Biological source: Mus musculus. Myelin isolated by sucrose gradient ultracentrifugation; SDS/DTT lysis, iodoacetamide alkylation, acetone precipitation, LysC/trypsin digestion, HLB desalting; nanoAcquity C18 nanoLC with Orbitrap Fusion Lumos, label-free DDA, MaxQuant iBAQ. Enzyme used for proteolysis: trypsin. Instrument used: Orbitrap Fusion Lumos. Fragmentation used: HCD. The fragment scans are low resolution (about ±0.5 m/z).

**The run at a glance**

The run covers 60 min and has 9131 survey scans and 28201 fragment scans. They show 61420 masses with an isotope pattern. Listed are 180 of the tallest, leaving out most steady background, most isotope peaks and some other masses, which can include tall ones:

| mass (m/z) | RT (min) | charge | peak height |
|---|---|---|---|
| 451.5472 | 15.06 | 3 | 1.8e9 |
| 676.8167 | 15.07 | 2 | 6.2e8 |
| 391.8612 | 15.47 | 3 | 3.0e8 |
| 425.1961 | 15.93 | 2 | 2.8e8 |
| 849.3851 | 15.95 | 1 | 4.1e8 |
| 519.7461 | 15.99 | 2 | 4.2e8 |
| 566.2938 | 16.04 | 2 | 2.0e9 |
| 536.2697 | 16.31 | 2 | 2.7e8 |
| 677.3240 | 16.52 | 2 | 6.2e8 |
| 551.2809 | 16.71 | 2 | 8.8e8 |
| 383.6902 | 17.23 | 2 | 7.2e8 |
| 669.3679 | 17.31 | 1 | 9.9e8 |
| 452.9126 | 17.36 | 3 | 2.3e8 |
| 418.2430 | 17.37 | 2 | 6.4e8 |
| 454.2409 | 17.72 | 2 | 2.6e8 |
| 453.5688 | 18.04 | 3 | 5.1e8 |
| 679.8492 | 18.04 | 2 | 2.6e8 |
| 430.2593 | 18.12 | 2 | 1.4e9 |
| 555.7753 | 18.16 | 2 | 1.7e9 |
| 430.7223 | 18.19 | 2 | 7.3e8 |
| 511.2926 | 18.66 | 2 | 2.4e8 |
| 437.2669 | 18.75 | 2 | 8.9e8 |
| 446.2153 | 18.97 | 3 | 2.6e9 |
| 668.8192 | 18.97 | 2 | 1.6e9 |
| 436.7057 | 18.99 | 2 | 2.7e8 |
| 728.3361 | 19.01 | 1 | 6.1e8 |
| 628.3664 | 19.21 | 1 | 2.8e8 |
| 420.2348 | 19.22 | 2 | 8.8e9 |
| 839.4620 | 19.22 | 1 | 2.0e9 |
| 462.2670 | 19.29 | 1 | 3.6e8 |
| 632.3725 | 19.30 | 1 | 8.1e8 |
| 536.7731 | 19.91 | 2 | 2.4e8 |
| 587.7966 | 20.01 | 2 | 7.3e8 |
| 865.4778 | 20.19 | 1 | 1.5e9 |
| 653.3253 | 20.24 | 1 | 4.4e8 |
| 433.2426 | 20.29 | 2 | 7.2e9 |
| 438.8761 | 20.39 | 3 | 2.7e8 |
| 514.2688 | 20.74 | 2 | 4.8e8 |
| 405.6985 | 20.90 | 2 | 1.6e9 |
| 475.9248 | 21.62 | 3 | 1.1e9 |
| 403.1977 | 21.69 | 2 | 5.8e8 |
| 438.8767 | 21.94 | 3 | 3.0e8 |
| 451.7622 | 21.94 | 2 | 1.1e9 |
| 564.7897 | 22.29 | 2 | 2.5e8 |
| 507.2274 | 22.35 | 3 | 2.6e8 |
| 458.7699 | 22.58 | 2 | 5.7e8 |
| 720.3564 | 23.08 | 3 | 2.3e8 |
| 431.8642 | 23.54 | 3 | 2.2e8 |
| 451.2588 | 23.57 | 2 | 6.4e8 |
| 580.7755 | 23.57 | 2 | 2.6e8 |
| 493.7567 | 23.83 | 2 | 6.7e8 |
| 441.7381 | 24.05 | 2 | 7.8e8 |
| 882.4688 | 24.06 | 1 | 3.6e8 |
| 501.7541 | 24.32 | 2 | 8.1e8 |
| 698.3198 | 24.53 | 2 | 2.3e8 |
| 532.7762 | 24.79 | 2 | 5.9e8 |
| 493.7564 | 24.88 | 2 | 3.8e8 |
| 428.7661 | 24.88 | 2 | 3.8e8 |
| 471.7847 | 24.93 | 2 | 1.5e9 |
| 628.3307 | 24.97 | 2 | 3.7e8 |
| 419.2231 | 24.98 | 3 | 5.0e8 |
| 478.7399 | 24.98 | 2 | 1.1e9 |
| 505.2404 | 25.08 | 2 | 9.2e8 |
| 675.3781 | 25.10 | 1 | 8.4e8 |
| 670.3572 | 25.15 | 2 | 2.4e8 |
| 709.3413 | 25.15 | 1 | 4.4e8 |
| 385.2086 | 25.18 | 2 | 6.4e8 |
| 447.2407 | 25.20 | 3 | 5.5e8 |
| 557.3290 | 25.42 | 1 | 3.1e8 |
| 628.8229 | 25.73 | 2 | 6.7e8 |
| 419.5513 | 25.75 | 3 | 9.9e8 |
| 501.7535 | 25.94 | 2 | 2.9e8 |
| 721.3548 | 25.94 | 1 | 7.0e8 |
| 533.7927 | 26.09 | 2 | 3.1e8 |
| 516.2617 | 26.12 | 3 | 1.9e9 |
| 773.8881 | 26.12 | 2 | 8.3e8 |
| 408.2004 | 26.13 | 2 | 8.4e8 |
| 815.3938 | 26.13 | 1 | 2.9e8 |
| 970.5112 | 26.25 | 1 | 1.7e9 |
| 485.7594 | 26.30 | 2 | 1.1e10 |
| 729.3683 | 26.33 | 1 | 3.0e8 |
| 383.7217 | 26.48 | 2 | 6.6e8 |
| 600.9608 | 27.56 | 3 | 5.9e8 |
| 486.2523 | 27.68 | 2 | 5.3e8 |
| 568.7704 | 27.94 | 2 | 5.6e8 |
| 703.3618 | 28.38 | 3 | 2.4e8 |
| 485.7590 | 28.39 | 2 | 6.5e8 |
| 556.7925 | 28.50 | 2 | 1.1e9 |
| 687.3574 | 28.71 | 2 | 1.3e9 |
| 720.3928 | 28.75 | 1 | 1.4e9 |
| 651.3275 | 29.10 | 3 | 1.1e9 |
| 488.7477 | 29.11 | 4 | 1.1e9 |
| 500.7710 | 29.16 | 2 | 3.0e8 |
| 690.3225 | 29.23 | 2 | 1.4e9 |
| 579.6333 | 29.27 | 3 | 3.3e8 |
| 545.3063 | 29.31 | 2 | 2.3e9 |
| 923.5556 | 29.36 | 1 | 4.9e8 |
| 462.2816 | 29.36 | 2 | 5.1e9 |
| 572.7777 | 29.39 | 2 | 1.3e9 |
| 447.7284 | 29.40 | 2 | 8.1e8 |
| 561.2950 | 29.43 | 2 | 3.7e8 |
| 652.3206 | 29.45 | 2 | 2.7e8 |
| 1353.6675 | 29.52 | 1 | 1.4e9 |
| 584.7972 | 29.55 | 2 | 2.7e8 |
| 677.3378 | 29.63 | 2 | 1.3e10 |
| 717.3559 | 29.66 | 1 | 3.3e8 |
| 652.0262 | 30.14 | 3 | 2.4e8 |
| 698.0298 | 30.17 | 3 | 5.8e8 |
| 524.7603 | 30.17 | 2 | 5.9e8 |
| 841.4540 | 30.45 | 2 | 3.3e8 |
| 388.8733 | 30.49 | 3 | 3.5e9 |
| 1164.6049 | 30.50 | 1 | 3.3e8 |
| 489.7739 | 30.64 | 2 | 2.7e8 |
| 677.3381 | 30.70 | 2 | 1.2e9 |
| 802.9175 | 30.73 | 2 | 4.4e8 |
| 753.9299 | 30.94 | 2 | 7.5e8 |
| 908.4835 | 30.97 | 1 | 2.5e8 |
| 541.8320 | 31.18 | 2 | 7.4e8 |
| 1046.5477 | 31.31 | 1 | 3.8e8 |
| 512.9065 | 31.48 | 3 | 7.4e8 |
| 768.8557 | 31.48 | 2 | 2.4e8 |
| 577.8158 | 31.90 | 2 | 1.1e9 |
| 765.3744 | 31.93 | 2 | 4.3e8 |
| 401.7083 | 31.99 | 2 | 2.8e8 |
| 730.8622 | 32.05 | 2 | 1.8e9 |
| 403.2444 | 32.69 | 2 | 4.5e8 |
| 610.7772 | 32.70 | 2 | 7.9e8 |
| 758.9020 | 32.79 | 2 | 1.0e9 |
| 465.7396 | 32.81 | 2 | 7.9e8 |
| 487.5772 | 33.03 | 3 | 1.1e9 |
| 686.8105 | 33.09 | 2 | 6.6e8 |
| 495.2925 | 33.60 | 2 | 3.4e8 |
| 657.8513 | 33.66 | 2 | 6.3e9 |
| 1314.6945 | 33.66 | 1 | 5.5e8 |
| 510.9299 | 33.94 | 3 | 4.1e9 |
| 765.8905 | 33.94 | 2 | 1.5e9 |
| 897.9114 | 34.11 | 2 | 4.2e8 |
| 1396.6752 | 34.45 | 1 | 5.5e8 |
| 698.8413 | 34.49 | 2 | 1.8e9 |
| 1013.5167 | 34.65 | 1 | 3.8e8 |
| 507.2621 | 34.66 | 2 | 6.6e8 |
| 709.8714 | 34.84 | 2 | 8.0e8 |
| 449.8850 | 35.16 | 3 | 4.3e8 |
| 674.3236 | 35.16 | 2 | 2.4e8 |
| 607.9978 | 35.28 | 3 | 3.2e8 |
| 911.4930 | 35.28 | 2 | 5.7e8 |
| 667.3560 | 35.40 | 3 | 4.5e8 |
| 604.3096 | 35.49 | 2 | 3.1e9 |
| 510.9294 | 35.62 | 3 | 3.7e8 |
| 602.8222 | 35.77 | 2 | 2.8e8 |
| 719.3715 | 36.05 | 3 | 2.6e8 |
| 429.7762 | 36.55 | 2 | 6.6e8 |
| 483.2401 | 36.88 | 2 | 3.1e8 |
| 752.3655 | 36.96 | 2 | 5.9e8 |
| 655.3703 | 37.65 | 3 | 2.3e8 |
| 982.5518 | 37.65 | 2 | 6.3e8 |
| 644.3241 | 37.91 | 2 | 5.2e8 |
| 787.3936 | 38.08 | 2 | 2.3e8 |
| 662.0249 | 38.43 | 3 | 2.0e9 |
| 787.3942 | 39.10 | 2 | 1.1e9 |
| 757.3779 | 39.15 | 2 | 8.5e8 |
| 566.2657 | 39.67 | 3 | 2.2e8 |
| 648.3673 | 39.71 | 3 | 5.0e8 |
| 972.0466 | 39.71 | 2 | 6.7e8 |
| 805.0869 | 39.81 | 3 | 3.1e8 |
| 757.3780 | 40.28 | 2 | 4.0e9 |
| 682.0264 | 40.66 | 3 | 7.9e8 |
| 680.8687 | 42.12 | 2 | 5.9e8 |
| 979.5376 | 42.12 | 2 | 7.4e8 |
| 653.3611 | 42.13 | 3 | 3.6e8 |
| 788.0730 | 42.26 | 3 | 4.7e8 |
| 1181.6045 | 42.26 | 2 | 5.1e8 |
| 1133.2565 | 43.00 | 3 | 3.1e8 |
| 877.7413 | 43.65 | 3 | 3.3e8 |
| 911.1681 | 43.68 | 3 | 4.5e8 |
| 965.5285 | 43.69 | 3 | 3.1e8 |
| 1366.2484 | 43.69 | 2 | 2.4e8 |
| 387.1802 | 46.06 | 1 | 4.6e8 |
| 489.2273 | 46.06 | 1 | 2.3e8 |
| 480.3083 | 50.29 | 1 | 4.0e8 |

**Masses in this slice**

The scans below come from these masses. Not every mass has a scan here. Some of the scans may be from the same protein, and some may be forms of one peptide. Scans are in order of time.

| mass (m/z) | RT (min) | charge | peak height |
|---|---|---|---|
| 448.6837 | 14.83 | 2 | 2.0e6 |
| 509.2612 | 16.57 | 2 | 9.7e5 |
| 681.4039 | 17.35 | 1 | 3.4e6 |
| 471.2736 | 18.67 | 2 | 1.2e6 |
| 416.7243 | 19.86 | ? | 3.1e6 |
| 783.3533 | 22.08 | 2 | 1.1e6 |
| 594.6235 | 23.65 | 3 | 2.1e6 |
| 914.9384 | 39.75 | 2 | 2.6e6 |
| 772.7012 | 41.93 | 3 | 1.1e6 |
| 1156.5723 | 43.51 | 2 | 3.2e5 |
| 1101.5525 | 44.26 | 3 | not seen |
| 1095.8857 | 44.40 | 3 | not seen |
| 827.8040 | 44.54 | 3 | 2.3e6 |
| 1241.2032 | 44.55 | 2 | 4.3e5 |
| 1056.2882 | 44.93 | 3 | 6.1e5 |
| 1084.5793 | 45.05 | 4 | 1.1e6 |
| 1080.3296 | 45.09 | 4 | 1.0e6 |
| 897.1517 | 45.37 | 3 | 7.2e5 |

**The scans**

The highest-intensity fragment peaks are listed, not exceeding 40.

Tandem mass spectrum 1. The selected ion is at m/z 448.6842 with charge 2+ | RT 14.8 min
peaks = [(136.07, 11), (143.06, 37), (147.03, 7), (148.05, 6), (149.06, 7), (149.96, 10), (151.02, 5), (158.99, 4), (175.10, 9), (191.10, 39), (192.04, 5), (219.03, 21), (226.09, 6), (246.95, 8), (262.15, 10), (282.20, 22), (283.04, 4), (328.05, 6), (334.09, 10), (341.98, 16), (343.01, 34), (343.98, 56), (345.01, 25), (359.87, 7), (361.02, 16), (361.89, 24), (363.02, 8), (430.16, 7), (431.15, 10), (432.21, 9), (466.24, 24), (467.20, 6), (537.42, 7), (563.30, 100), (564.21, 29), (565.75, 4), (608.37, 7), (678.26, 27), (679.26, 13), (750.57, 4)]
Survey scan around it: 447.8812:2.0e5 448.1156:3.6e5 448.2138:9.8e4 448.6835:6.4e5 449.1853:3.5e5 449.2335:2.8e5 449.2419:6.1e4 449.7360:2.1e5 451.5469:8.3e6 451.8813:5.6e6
Fragment annotation:
- y1 +R, 175.10
- y4 +SCT, 466.24
- y5 +P, 563.30
- y5++, 282.20
- y6 +D, 678.26
- b2 +SM, 219.03
- b3 +D, 334.09
- b4 +P, 431.15
- a2, 191.10
- y4 M+1, 467.20
- y5 M+1, 564.21
- y6 M+1, 679.26
Interpretation: SMDPSCTR - 95%

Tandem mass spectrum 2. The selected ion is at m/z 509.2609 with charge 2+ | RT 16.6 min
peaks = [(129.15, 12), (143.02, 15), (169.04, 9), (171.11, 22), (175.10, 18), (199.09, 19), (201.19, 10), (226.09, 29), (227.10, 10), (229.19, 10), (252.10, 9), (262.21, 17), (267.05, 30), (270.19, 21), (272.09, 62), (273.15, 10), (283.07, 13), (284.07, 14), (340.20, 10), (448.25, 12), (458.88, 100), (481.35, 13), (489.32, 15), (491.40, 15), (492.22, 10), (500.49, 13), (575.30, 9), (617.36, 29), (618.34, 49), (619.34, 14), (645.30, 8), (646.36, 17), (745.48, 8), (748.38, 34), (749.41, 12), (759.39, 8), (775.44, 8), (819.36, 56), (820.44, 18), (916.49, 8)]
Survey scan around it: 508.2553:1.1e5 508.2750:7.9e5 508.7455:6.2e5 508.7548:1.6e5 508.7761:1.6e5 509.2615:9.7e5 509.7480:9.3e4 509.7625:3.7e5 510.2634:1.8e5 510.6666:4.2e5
Fragment annotation:
- y1 +R, 175.10
- y2 +S, 262.21
- y4 +QV, 489.32
- y5 +Q, 617.36
- y6 +M, 748.38
- y7 +A, 819.36
- y8 +P, 916.49
- y8++, 458.88
- b2 +TP, 199.09
- b3 +A, 270.19
- b3-H2O, 252.10
- a2, 171.11
- precursor-H2O++, 500.49
- y6 M+1, 749.41
- y7 M+1, 820.44
Interpretation: TPAMQQVSR - 99%

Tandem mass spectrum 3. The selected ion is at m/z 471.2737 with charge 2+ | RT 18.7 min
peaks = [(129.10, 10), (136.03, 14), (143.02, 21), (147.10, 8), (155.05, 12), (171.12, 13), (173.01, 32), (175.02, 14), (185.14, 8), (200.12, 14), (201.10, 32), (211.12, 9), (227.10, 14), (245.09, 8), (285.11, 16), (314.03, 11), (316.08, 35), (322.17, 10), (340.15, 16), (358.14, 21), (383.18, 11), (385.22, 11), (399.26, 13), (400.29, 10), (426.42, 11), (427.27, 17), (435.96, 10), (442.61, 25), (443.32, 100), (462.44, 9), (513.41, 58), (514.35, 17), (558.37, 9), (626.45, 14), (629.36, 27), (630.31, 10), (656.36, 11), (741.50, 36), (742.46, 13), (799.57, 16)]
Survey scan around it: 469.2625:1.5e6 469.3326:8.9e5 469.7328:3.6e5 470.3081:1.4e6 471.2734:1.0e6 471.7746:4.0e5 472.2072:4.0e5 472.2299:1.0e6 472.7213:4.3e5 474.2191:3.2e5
Fragment annotation:
- y1 +K, 147.10
- y4 +GPV, 400.29
- y6 +AS, 558.37
- y7 +A, 629.36
- y8 +I, 742.46
- y9 +G, 799.57
- y10++ +A, 435.96
- b2 +AA, 143.02
- b3 +G, 200.12
- y1-H2O, 129.10
- a4, 285.11
- precursor-H2O++, 462.44
- y7 M+1, 630.31
Interpretation: AAGIAASGPVK - 99%

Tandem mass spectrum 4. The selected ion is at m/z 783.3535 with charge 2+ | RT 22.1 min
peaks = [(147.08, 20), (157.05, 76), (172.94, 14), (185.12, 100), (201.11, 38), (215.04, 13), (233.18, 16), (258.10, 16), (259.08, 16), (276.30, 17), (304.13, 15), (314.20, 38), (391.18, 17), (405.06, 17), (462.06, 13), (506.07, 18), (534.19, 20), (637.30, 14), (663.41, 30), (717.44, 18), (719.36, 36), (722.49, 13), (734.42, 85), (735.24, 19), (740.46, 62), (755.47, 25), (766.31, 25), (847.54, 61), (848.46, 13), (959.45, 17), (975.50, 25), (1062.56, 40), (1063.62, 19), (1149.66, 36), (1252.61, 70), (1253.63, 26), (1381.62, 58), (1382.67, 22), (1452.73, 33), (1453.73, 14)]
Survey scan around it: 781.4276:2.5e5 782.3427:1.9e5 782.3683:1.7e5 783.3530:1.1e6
Fragment annotation:
- y1 +K, 147.08
- y2 +E, 276.30
- y3 +E, 405.06
- y4 +E, 534.19
- y5 +E, 663.41
- y6 +A, 734.42
- y7 +L, 847.54
- y8 +Q, 975.50
- y9 +S, 1062.56
- y10 +S, 1149.66
- y11 +C, 1252.61
- y12 +E, 1381.62
- y13 +A, 1452.73
- b2 +IA, 185.12
- b3 +E, 314.20
- b7, 719.36
- y6-NH3, 717.44
- a2, 157.05
- y6 M+1, 735.24
- y7 M+1, 848.46
- y9 M+1, 1063.62
- y11 M+1, 1253.63
- y12 M+1, 1382.67
- y13 M+1, 1453.73
Interpretation: IAECSSQLAEEEEK - 99%

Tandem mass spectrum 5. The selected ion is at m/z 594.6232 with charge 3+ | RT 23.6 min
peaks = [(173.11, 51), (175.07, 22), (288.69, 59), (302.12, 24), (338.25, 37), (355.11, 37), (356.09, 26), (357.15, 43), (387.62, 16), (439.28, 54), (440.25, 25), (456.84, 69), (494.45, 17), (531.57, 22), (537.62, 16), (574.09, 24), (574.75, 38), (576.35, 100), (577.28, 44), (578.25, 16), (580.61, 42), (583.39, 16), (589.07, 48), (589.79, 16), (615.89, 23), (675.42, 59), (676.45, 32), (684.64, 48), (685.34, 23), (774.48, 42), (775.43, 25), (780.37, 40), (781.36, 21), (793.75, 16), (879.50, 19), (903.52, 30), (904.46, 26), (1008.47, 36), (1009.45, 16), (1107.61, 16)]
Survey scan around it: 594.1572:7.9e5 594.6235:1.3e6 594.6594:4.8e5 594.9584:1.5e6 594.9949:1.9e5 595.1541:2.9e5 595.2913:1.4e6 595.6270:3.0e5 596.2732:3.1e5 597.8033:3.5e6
Fragment annotation:
- y1 +R, 175.07
- y2 +Y, 338.25
- y3 +T, 439.28
- y4 +H, 576.35
- y4++, 288.69
- y5 +V, 675.42
- y6 +V, 774.48
- y7 +E, 903.52
- y10++ +NNV, 615.89
- y11++ +H, 684.64
- y11+++, 456.84
- y12+++ +I, 494.45
- y13+++ +E, 537.62
- b1 +(+43.01)-E, 173.11
- b2 +E, 302.12
- b6, 780.37
- b7 +V, 879.50
- b8 +E, 1008.47
- b9 +V, 1107.61
- precursor-H2O+++, 589.07
- y4 M+1, 577.28
- y5 M+1, 676.45
- y6 M+1, 775.43
- b6 M+1, 781.36
- b8 M+1, 1009.45
Interpretation: (+43.01)-EEIHNNVEVVHTYR - 85%

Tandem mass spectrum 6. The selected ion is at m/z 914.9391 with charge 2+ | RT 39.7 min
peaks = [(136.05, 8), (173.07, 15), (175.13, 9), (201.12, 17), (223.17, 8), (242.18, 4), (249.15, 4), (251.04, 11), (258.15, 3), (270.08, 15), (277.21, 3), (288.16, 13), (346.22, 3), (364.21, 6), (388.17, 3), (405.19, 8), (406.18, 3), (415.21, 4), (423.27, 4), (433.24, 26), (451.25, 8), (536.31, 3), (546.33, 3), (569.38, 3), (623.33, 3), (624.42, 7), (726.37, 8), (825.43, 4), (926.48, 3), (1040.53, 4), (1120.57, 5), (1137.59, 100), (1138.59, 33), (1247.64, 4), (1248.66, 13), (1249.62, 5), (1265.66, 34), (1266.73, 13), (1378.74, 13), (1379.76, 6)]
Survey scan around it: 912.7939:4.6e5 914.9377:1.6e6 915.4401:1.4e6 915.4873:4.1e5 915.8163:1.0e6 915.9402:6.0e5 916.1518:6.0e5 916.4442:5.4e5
Fragment annotation:
- y1 +R, 175.13
- y4 +FWD, 623.33
- y5 +C, 726.37
- y6 +V, 825.43
- y7 +T, 926.48
- y8 +N, 1040.53
- y9 +P, 1137.59
- y9++, 569.38
- y10 +Q, 1265.66
- y11 +I, 1378.74
- b2 +SI, 201.12
- b3 +S, 288.16
- b4 +Y, 451.25
- y9-NH3, 1120.57
- y10-H2O, 1247.64
- y10-NH3, 1248.66
- y10-H2O++, 624.42
- b3-H2O, 270.08
- b4-H2O, 433.24
- b5-H2O, 546.33
- a2, 173.07
- a4, 423.27
- a5, 536.31
- Imm-Y, 136.05
- y9 M+1, 1138.59
- y10-NH3 M+1, 1249.62
- y10 M+1, 1266.73
- y11 M+1, 1379.76
Interpretation: SISYIQPNTVCFWDR - 99%

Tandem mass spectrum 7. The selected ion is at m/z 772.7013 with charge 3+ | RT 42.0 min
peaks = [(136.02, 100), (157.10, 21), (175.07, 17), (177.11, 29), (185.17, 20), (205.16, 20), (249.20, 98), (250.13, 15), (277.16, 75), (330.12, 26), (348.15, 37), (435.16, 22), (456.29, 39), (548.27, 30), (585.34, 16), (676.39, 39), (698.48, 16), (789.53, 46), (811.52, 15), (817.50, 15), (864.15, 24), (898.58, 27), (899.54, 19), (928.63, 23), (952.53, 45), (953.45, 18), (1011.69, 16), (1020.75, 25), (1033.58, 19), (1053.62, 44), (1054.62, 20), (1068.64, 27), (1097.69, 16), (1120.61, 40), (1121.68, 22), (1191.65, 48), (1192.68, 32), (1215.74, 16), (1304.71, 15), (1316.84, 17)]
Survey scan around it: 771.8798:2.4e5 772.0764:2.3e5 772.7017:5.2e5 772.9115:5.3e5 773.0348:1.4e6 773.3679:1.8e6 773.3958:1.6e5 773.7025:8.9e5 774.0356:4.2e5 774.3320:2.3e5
Fragment annotation:
- y7, 817.50
- y9 +SE, 1033.58
- y10 +S, 1120.61
- y11 +A, 1191.65
- y12 +L, 1304.71
- y16++, 864.15
- y17++ +E, 928.63
- y19++ +AL, 1020.75
- b2 +YL, 277.16
- b3 +A, 348.15
- b8++, 456.29
- y15-H2O++, 811.52
- y19-H2O++, 1011.69
- b3-H2O, 330.12
- a2, 249.20
- Imm-Y, 136.02
- y10 M+1, 1121.68
- y11 M+1, 1192.68
Interpretation: YLALESMCTLASSEFSHEAVK - 90%

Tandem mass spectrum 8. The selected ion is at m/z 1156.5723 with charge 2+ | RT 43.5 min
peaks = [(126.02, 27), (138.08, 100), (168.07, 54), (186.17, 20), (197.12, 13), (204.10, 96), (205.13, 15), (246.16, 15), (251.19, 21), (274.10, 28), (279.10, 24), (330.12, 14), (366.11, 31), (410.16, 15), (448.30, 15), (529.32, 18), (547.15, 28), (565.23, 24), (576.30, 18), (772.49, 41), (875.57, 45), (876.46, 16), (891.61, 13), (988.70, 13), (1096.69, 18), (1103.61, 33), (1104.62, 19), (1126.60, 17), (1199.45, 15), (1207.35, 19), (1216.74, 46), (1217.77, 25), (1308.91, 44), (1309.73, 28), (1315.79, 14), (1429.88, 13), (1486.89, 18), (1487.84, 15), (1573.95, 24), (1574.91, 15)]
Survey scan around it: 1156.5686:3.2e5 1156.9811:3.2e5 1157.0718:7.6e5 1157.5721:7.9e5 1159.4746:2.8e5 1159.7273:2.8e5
Fragment annotation:
- y4, 448.30
- y6 +GA, 576.30
- y8 +PV, 772.49
- y9 +C, 875.57
- y10 +I, 988.70
- y11 +D, 1103.61
- y12 +I, 1216.74
- y13 +V, 1315.79
- y14 +N, 1429.88
- y15 +G, 1486.89
- y16 +S, 1573.95
- b2 +MF, 279.10
- b3 +M, 410.16
- b10, 1096.69
- a2, 251.19
- y9 M+1, 876.46
- y11 M+1, 1104.62
- y12 M+1, 1217.77
- y15 M+1, 1487.84
- y16 M+1, 1574.91
Interpretation: MFMSELSGNVIDICPVGALTSK - 99%

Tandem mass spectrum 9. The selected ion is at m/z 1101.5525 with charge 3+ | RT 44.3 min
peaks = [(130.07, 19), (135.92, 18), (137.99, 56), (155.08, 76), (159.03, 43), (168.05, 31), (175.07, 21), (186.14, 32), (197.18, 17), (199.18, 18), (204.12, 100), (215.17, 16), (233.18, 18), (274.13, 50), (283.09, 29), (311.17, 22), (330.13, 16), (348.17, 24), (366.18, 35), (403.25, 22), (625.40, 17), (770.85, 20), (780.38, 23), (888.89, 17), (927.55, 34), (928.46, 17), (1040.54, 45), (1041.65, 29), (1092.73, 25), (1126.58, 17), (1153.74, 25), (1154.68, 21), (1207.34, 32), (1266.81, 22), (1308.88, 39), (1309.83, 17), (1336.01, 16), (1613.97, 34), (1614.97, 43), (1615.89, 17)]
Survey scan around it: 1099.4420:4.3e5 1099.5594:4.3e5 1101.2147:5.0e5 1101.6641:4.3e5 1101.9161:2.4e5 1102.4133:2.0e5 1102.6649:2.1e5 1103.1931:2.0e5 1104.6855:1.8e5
Fragment annotation:
- y1 +R, 175.07
- y2 +V, 274.13
- y2++, 137.99
- y3 +E, 403.25
- y6 +VYD, 780.38
- y7 +F, 927.55
- y8 +I, 1040.54
- y9 +L, 1153.74
- y10 +L, 1266.81
- y13 +PYS, 1613.97
- b2 +M(+15.99)Y, 311.17
- b12++, 770.85
- a2, 283.09
- Imm-Y, 135.92
- Imm-W, 159.03
- y7 M+1, 928.46
- y9 M+1, 1154.68
Interpretation: M(+15.99)YPLKPTWWFCAFPYSLLIFVYDEVR at M+2 - 85%

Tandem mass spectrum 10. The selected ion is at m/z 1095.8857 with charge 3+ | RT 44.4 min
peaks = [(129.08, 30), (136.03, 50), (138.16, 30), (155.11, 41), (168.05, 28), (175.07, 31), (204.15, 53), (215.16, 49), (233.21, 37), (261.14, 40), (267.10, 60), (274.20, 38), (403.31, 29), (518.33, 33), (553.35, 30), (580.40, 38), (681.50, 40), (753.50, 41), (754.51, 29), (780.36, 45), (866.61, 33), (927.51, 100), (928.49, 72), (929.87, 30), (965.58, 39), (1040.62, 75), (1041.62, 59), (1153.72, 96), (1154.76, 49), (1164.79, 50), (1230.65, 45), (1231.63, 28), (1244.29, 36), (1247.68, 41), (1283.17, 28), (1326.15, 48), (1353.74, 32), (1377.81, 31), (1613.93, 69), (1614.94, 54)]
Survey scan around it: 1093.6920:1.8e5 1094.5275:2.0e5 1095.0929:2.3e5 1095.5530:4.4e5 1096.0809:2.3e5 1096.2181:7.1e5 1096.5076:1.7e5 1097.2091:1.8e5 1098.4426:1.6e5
Fragment annotation:
- y1 +R, 175.07
- y2 +V, 274.20
- y3 +E, 403.31
- y4 +D, 518.33
- y5 +Y, 681.50
- y6 +V, 780.36
- y7 +F, 927.51
- y8 +I, 1040.62
- y9 +L, 1153.72
- y11 +SL, 1353.74
- y13 +PY, 1613.93
- y23+++, 965.58
- b20-H2O++, 1244.29
- a2, 267.10
- Imm-Y, 136.03
- y7 M+1, 928.49
- y9 M+1, 1154.76
- y13 M+1, 1614.94
Interpretation: MYPLKPTWWFCAFPYSLLIFVYDEVR at M+1 - 90%

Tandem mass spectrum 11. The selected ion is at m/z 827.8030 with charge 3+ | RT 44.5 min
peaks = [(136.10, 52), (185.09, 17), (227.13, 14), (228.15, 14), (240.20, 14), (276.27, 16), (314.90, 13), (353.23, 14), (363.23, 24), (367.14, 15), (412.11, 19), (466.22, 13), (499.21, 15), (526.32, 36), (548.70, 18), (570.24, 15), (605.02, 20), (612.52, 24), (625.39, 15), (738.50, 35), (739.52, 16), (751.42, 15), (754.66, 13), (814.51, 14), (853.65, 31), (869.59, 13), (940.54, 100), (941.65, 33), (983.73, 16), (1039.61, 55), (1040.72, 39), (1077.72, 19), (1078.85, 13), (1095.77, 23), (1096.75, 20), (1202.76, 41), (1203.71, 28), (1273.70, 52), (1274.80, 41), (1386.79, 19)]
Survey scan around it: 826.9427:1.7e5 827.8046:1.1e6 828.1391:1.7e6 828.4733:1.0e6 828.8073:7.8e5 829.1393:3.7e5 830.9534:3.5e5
Fragment annotation:
- y2 +TR, 276.27
- y3 +S, 363.23
- y4 +Y, 526.32
- y5 +V, 625.39
- y6 +L, 738.50
- y7 +D, 853.65
- y8 +S, 940.54
- y9 +V, 1039.61
- y10 +Y, 1202.76
- y11 +A, 1273.70
- y12 +L, 1386.79
- b2 +LA, 185.09
- b11, 1095.77
- b11++, 548.70
- b12++ +L, 605.02
- b4-H2O, 353.23
- b11-H2O, 1077.72
- Imm-Y, 136.10
- y6 M+1, 739.52
- y8 M+1, 941.65
- y9 M+1, 1040.72
- b11-H2O M+1, 1078.85
- b11 M+1, 1096.75
- y10 M+1, 1203.71
- y11 M+1, 1274.80
Interpretation: LAVSILTGINLLAYVSDLVYSTR - 99%

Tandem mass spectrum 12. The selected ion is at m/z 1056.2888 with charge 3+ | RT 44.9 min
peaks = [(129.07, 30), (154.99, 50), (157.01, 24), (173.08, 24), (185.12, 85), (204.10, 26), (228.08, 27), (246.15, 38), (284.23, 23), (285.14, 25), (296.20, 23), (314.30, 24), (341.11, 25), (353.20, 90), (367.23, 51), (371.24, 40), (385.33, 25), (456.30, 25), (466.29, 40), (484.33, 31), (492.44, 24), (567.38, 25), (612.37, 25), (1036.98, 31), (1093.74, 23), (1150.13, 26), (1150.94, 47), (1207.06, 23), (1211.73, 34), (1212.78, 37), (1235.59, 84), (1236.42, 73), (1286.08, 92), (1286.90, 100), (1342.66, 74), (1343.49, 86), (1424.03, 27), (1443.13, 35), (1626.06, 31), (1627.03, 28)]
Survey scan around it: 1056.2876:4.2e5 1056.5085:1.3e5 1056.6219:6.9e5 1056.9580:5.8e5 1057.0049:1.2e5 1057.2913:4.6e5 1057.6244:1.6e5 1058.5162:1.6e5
Relative to scan 11, the neutral mass is about 685.46 Da heavier. The peaks in common include that scan's b2. Shifted by that mass: scan 11's y4 to 1211.73 (y10 here), y6 to 1424.03 (y12 here), y8 to 1626.06 (y14 here).
Fragment annotation:
- y2 +KV, 246.15
- y3++ +V, 173.08
- y4 +F, 492.44
- y5++ +V, 296.20
- y10, 1211.73
- y12 +LV, 1424.03
- y14 +SD, 1626.06
- y18++, 1036.98
- y20++ +NL, 1150.13
- y21++ +I, 1207.06
- y22++ +G, 1235.59
- y23++ +T, 1286.08
- y24++ +L, 1342.66
- b2 +LA, 185.12
- b3 +V, 284.23
- b4 +S, 371.24
- b5 +I, 484.33
- b4-H2O, 353.20
- b5-H2O, 466.29
- a2, 157.01
- a5, 456.30
- y14 M+1, 1627.03
Interpretation: LAVSILTGINLLAYVSDLVYSTRLVFVKV - 99%

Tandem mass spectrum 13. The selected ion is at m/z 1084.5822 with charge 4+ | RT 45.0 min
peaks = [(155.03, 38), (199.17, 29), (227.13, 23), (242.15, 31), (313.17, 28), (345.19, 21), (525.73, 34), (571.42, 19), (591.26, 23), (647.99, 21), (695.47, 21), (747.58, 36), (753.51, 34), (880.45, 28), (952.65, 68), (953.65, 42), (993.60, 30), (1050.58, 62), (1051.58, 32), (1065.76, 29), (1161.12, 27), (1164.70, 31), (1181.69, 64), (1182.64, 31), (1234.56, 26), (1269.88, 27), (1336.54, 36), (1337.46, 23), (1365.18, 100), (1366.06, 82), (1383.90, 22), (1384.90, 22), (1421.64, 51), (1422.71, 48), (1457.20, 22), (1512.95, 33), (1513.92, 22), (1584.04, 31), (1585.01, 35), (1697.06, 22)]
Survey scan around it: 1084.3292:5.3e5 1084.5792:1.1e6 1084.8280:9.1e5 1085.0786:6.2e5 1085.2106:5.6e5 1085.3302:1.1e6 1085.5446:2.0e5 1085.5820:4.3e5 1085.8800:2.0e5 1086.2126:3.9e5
Fragment annotation:
- y3 +GIR, 345.19
- y5 +LL, 571.42
- y8 +PFH, 952.65
- y9 +L, 1065.76
- y11 +GF, 1269.88
- y13 +EN(+0.98), 1513.92
- y14 +A, 1585.01
- y20++, 1161.12
- y21++ +F, 1234.56
- y23++ +GF, 1336.54
- y24++ +G, 1365.18
- y25++ +L, 1421.64
- y26++ +A, 1457.20
- b2 +LI, 227.13
- b6, 695.47
- b8 +GQ, 880.45
- b9 +I, 993.60
- b10 +G, 1050.58
- b11 +M, 1181.69
- b12++ +I, 647.99
- b14++ +QA, 747.58
- a2, 199.17
- y8 M+1, 953.65
- b10 M+1, 1051.58
- b11 M+1, 1182.64
Interpretation: LISM(+15.99)AYGQIGMIQALGGFFTYFVILAEN(+0.98)GFLPFHLLGIR - 80% or LISM(+15.99)AYGQIGMIQALGGFFTYFVILAENGFLPFHLLGIR at M+1 - 10%
Either deamidation, or the instrument picked a heavier isotope.

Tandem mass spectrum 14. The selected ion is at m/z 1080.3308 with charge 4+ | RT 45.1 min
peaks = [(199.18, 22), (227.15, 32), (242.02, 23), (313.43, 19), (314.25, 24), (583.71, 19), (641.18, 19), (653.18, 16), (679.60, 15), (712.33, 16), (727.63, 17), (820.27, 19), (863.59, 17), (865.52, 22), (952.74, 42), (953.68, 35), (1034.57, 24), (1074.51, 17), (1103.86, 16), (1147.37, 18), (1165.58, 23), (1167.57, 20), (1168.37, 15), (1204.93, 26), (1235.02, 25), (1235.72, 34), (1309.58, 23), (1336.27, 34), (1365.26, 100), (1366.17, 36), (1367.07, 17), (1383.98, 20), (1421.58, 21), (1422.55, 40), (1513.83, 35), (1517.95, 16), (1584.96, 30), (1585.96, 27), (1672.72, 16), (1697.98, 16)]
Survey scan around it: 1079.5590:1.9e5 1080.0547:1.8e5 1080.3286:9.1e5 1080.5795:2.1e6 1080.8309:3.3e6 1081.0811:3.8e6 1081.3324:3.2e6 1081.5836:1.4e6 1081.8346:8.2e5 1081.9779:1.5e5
Fragment annotation:
- y8, 952.74
- y12, 1383.98
- y23++, 1336.27
- y25++ +LG, 1421.58
- b2 +LI, 227.15
- b3 +S, 314.25
- b10, 1034.57
- b11 +M, 1165.58
- a2, 199.18
Interpretation: LISMAYGQIGMIQALGGFFTYFVILAENGFLPFHLLGIR - 60%

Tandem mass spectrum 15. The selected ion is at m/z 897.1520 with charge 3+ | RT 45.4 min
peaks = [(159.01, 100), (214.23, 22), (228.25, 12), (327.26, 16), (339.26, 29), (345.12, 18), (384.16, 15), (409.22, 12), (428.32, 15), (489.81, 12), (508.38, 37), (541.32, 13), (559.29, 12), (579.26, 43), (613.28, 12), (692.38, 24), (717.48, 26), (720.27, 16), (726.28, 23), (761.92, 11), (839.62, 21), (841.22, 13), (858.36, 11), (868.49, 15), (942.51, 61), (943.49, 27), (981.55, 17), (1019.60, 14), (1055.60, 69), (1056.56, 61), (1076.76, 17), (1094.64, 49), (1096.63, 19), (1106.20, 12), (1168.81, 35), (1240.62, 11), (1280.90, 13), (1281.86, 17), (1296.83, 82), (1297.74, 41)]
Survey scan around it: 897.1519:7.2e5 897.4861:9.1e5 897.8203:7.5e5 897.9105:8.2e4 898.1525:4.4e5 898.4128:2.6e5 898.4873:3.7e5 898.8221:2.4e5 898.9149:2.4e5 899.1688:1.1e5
Fragment annotation:
- y4, 508.38
- y5 +A, 579.26
- y6 +L, 692.38
- y7 +F, 839.62
- y8 +C, 942.51
- y9 +L, 1055.60
- y10 +I, 1168.81
- y12 +GA, 1296.83
- b8, 868.49
- b9 +L, 981.55
- b10 +L, 1094.64
- b13++ +WIG, 726.28
- y3-H2O, 327.26
- b4-H2O, 428.32
- a2, 214.23
- Imm-W, 159.01
- y8 M+1, 943.49
- y12 M+1, 1297.74
Interpretation: QLFGGFSMLLWIGAILCFLAYGIR - 99%

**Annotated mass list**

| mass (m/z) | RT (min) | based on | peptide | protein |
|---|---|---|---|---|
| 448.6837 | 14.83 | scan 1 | SMDPSCTR | Myadm |
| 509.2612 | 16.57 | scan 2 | TPAMQQVSR | Lhfpl2 |
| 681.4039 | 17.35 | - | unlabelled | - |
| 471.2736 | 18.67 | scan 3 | AAGIAASGPVK | Map1b |
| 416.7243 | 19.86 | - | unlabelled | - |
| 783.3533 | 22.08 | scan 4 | IAECSSQLAEEEEK | Myh10 |
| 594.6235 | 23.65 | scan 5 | (+43.01)-EEIHNNVEVVHTYR | Ndrg1 |
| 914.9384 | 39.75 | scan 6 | SISYIQPNTVCFWDR | Myadm |
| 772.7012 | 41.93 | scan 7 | YLALESMCTLASSEFSHEAVK | Ap2a2 (or a close relative) |
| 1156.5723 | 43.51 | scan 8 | MFMSELSGNVIDICPVGALTSK | Ndufs1 |
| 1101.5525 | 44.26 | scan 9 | M(+15.99)YPLKPTWWFCAFPYSLLIFVYDEVR at M+2 | Atp1a1 |
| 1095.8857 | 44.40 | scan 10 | MYPLKPTWWFCAFPYSLLIFVYDEVR at M+1 | Atp1a1 |
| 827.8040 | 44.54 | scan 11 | LAVSILTGINLLAYVSDLVYSTR | Myadm |
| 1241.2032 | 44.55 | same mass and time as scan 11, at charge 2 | LAVSILTGINLLAYVSDLVYSTR | Myadm |
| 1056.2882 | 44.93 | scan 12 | LAVSILTGINLLAYVSDLVYSTRLVFVKV | Myadm |
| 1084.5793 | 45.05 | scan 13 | LISM(+15.99)AYGQIGMIQALGGFFTYFVILAEN(+0.98)GFLPFHLLGIR (uncertain) | Atp1a1 |
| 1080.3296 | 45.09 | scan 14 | LISMAYGQIGMIQALGGFFTYFVILAENGFLPFHLLGIR (uncertain) | Atp1a1, if the peptide is right |
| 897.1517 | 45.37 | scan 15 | QLFGGFSMLLWIGAILCFLAYGIR | Atp1a1 |

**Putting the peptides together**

- Scans 1, 6, 11 and 12: 4 peptides of Myeloid-associated differentiation marker (Myadm, O35682). These scans cover residues 268-290 and 292-320 of its 320 residues.
- Scans 9, 10, 13 and 15: 3 peptides of Sodium/potassium-transporting ATPase subunit alpha-1 (Atp1a1, Q8VDN2). These scans cover residues 95-118, 849-887 and 980-1005 of its 1023 residues. Scan 14 may belong here too.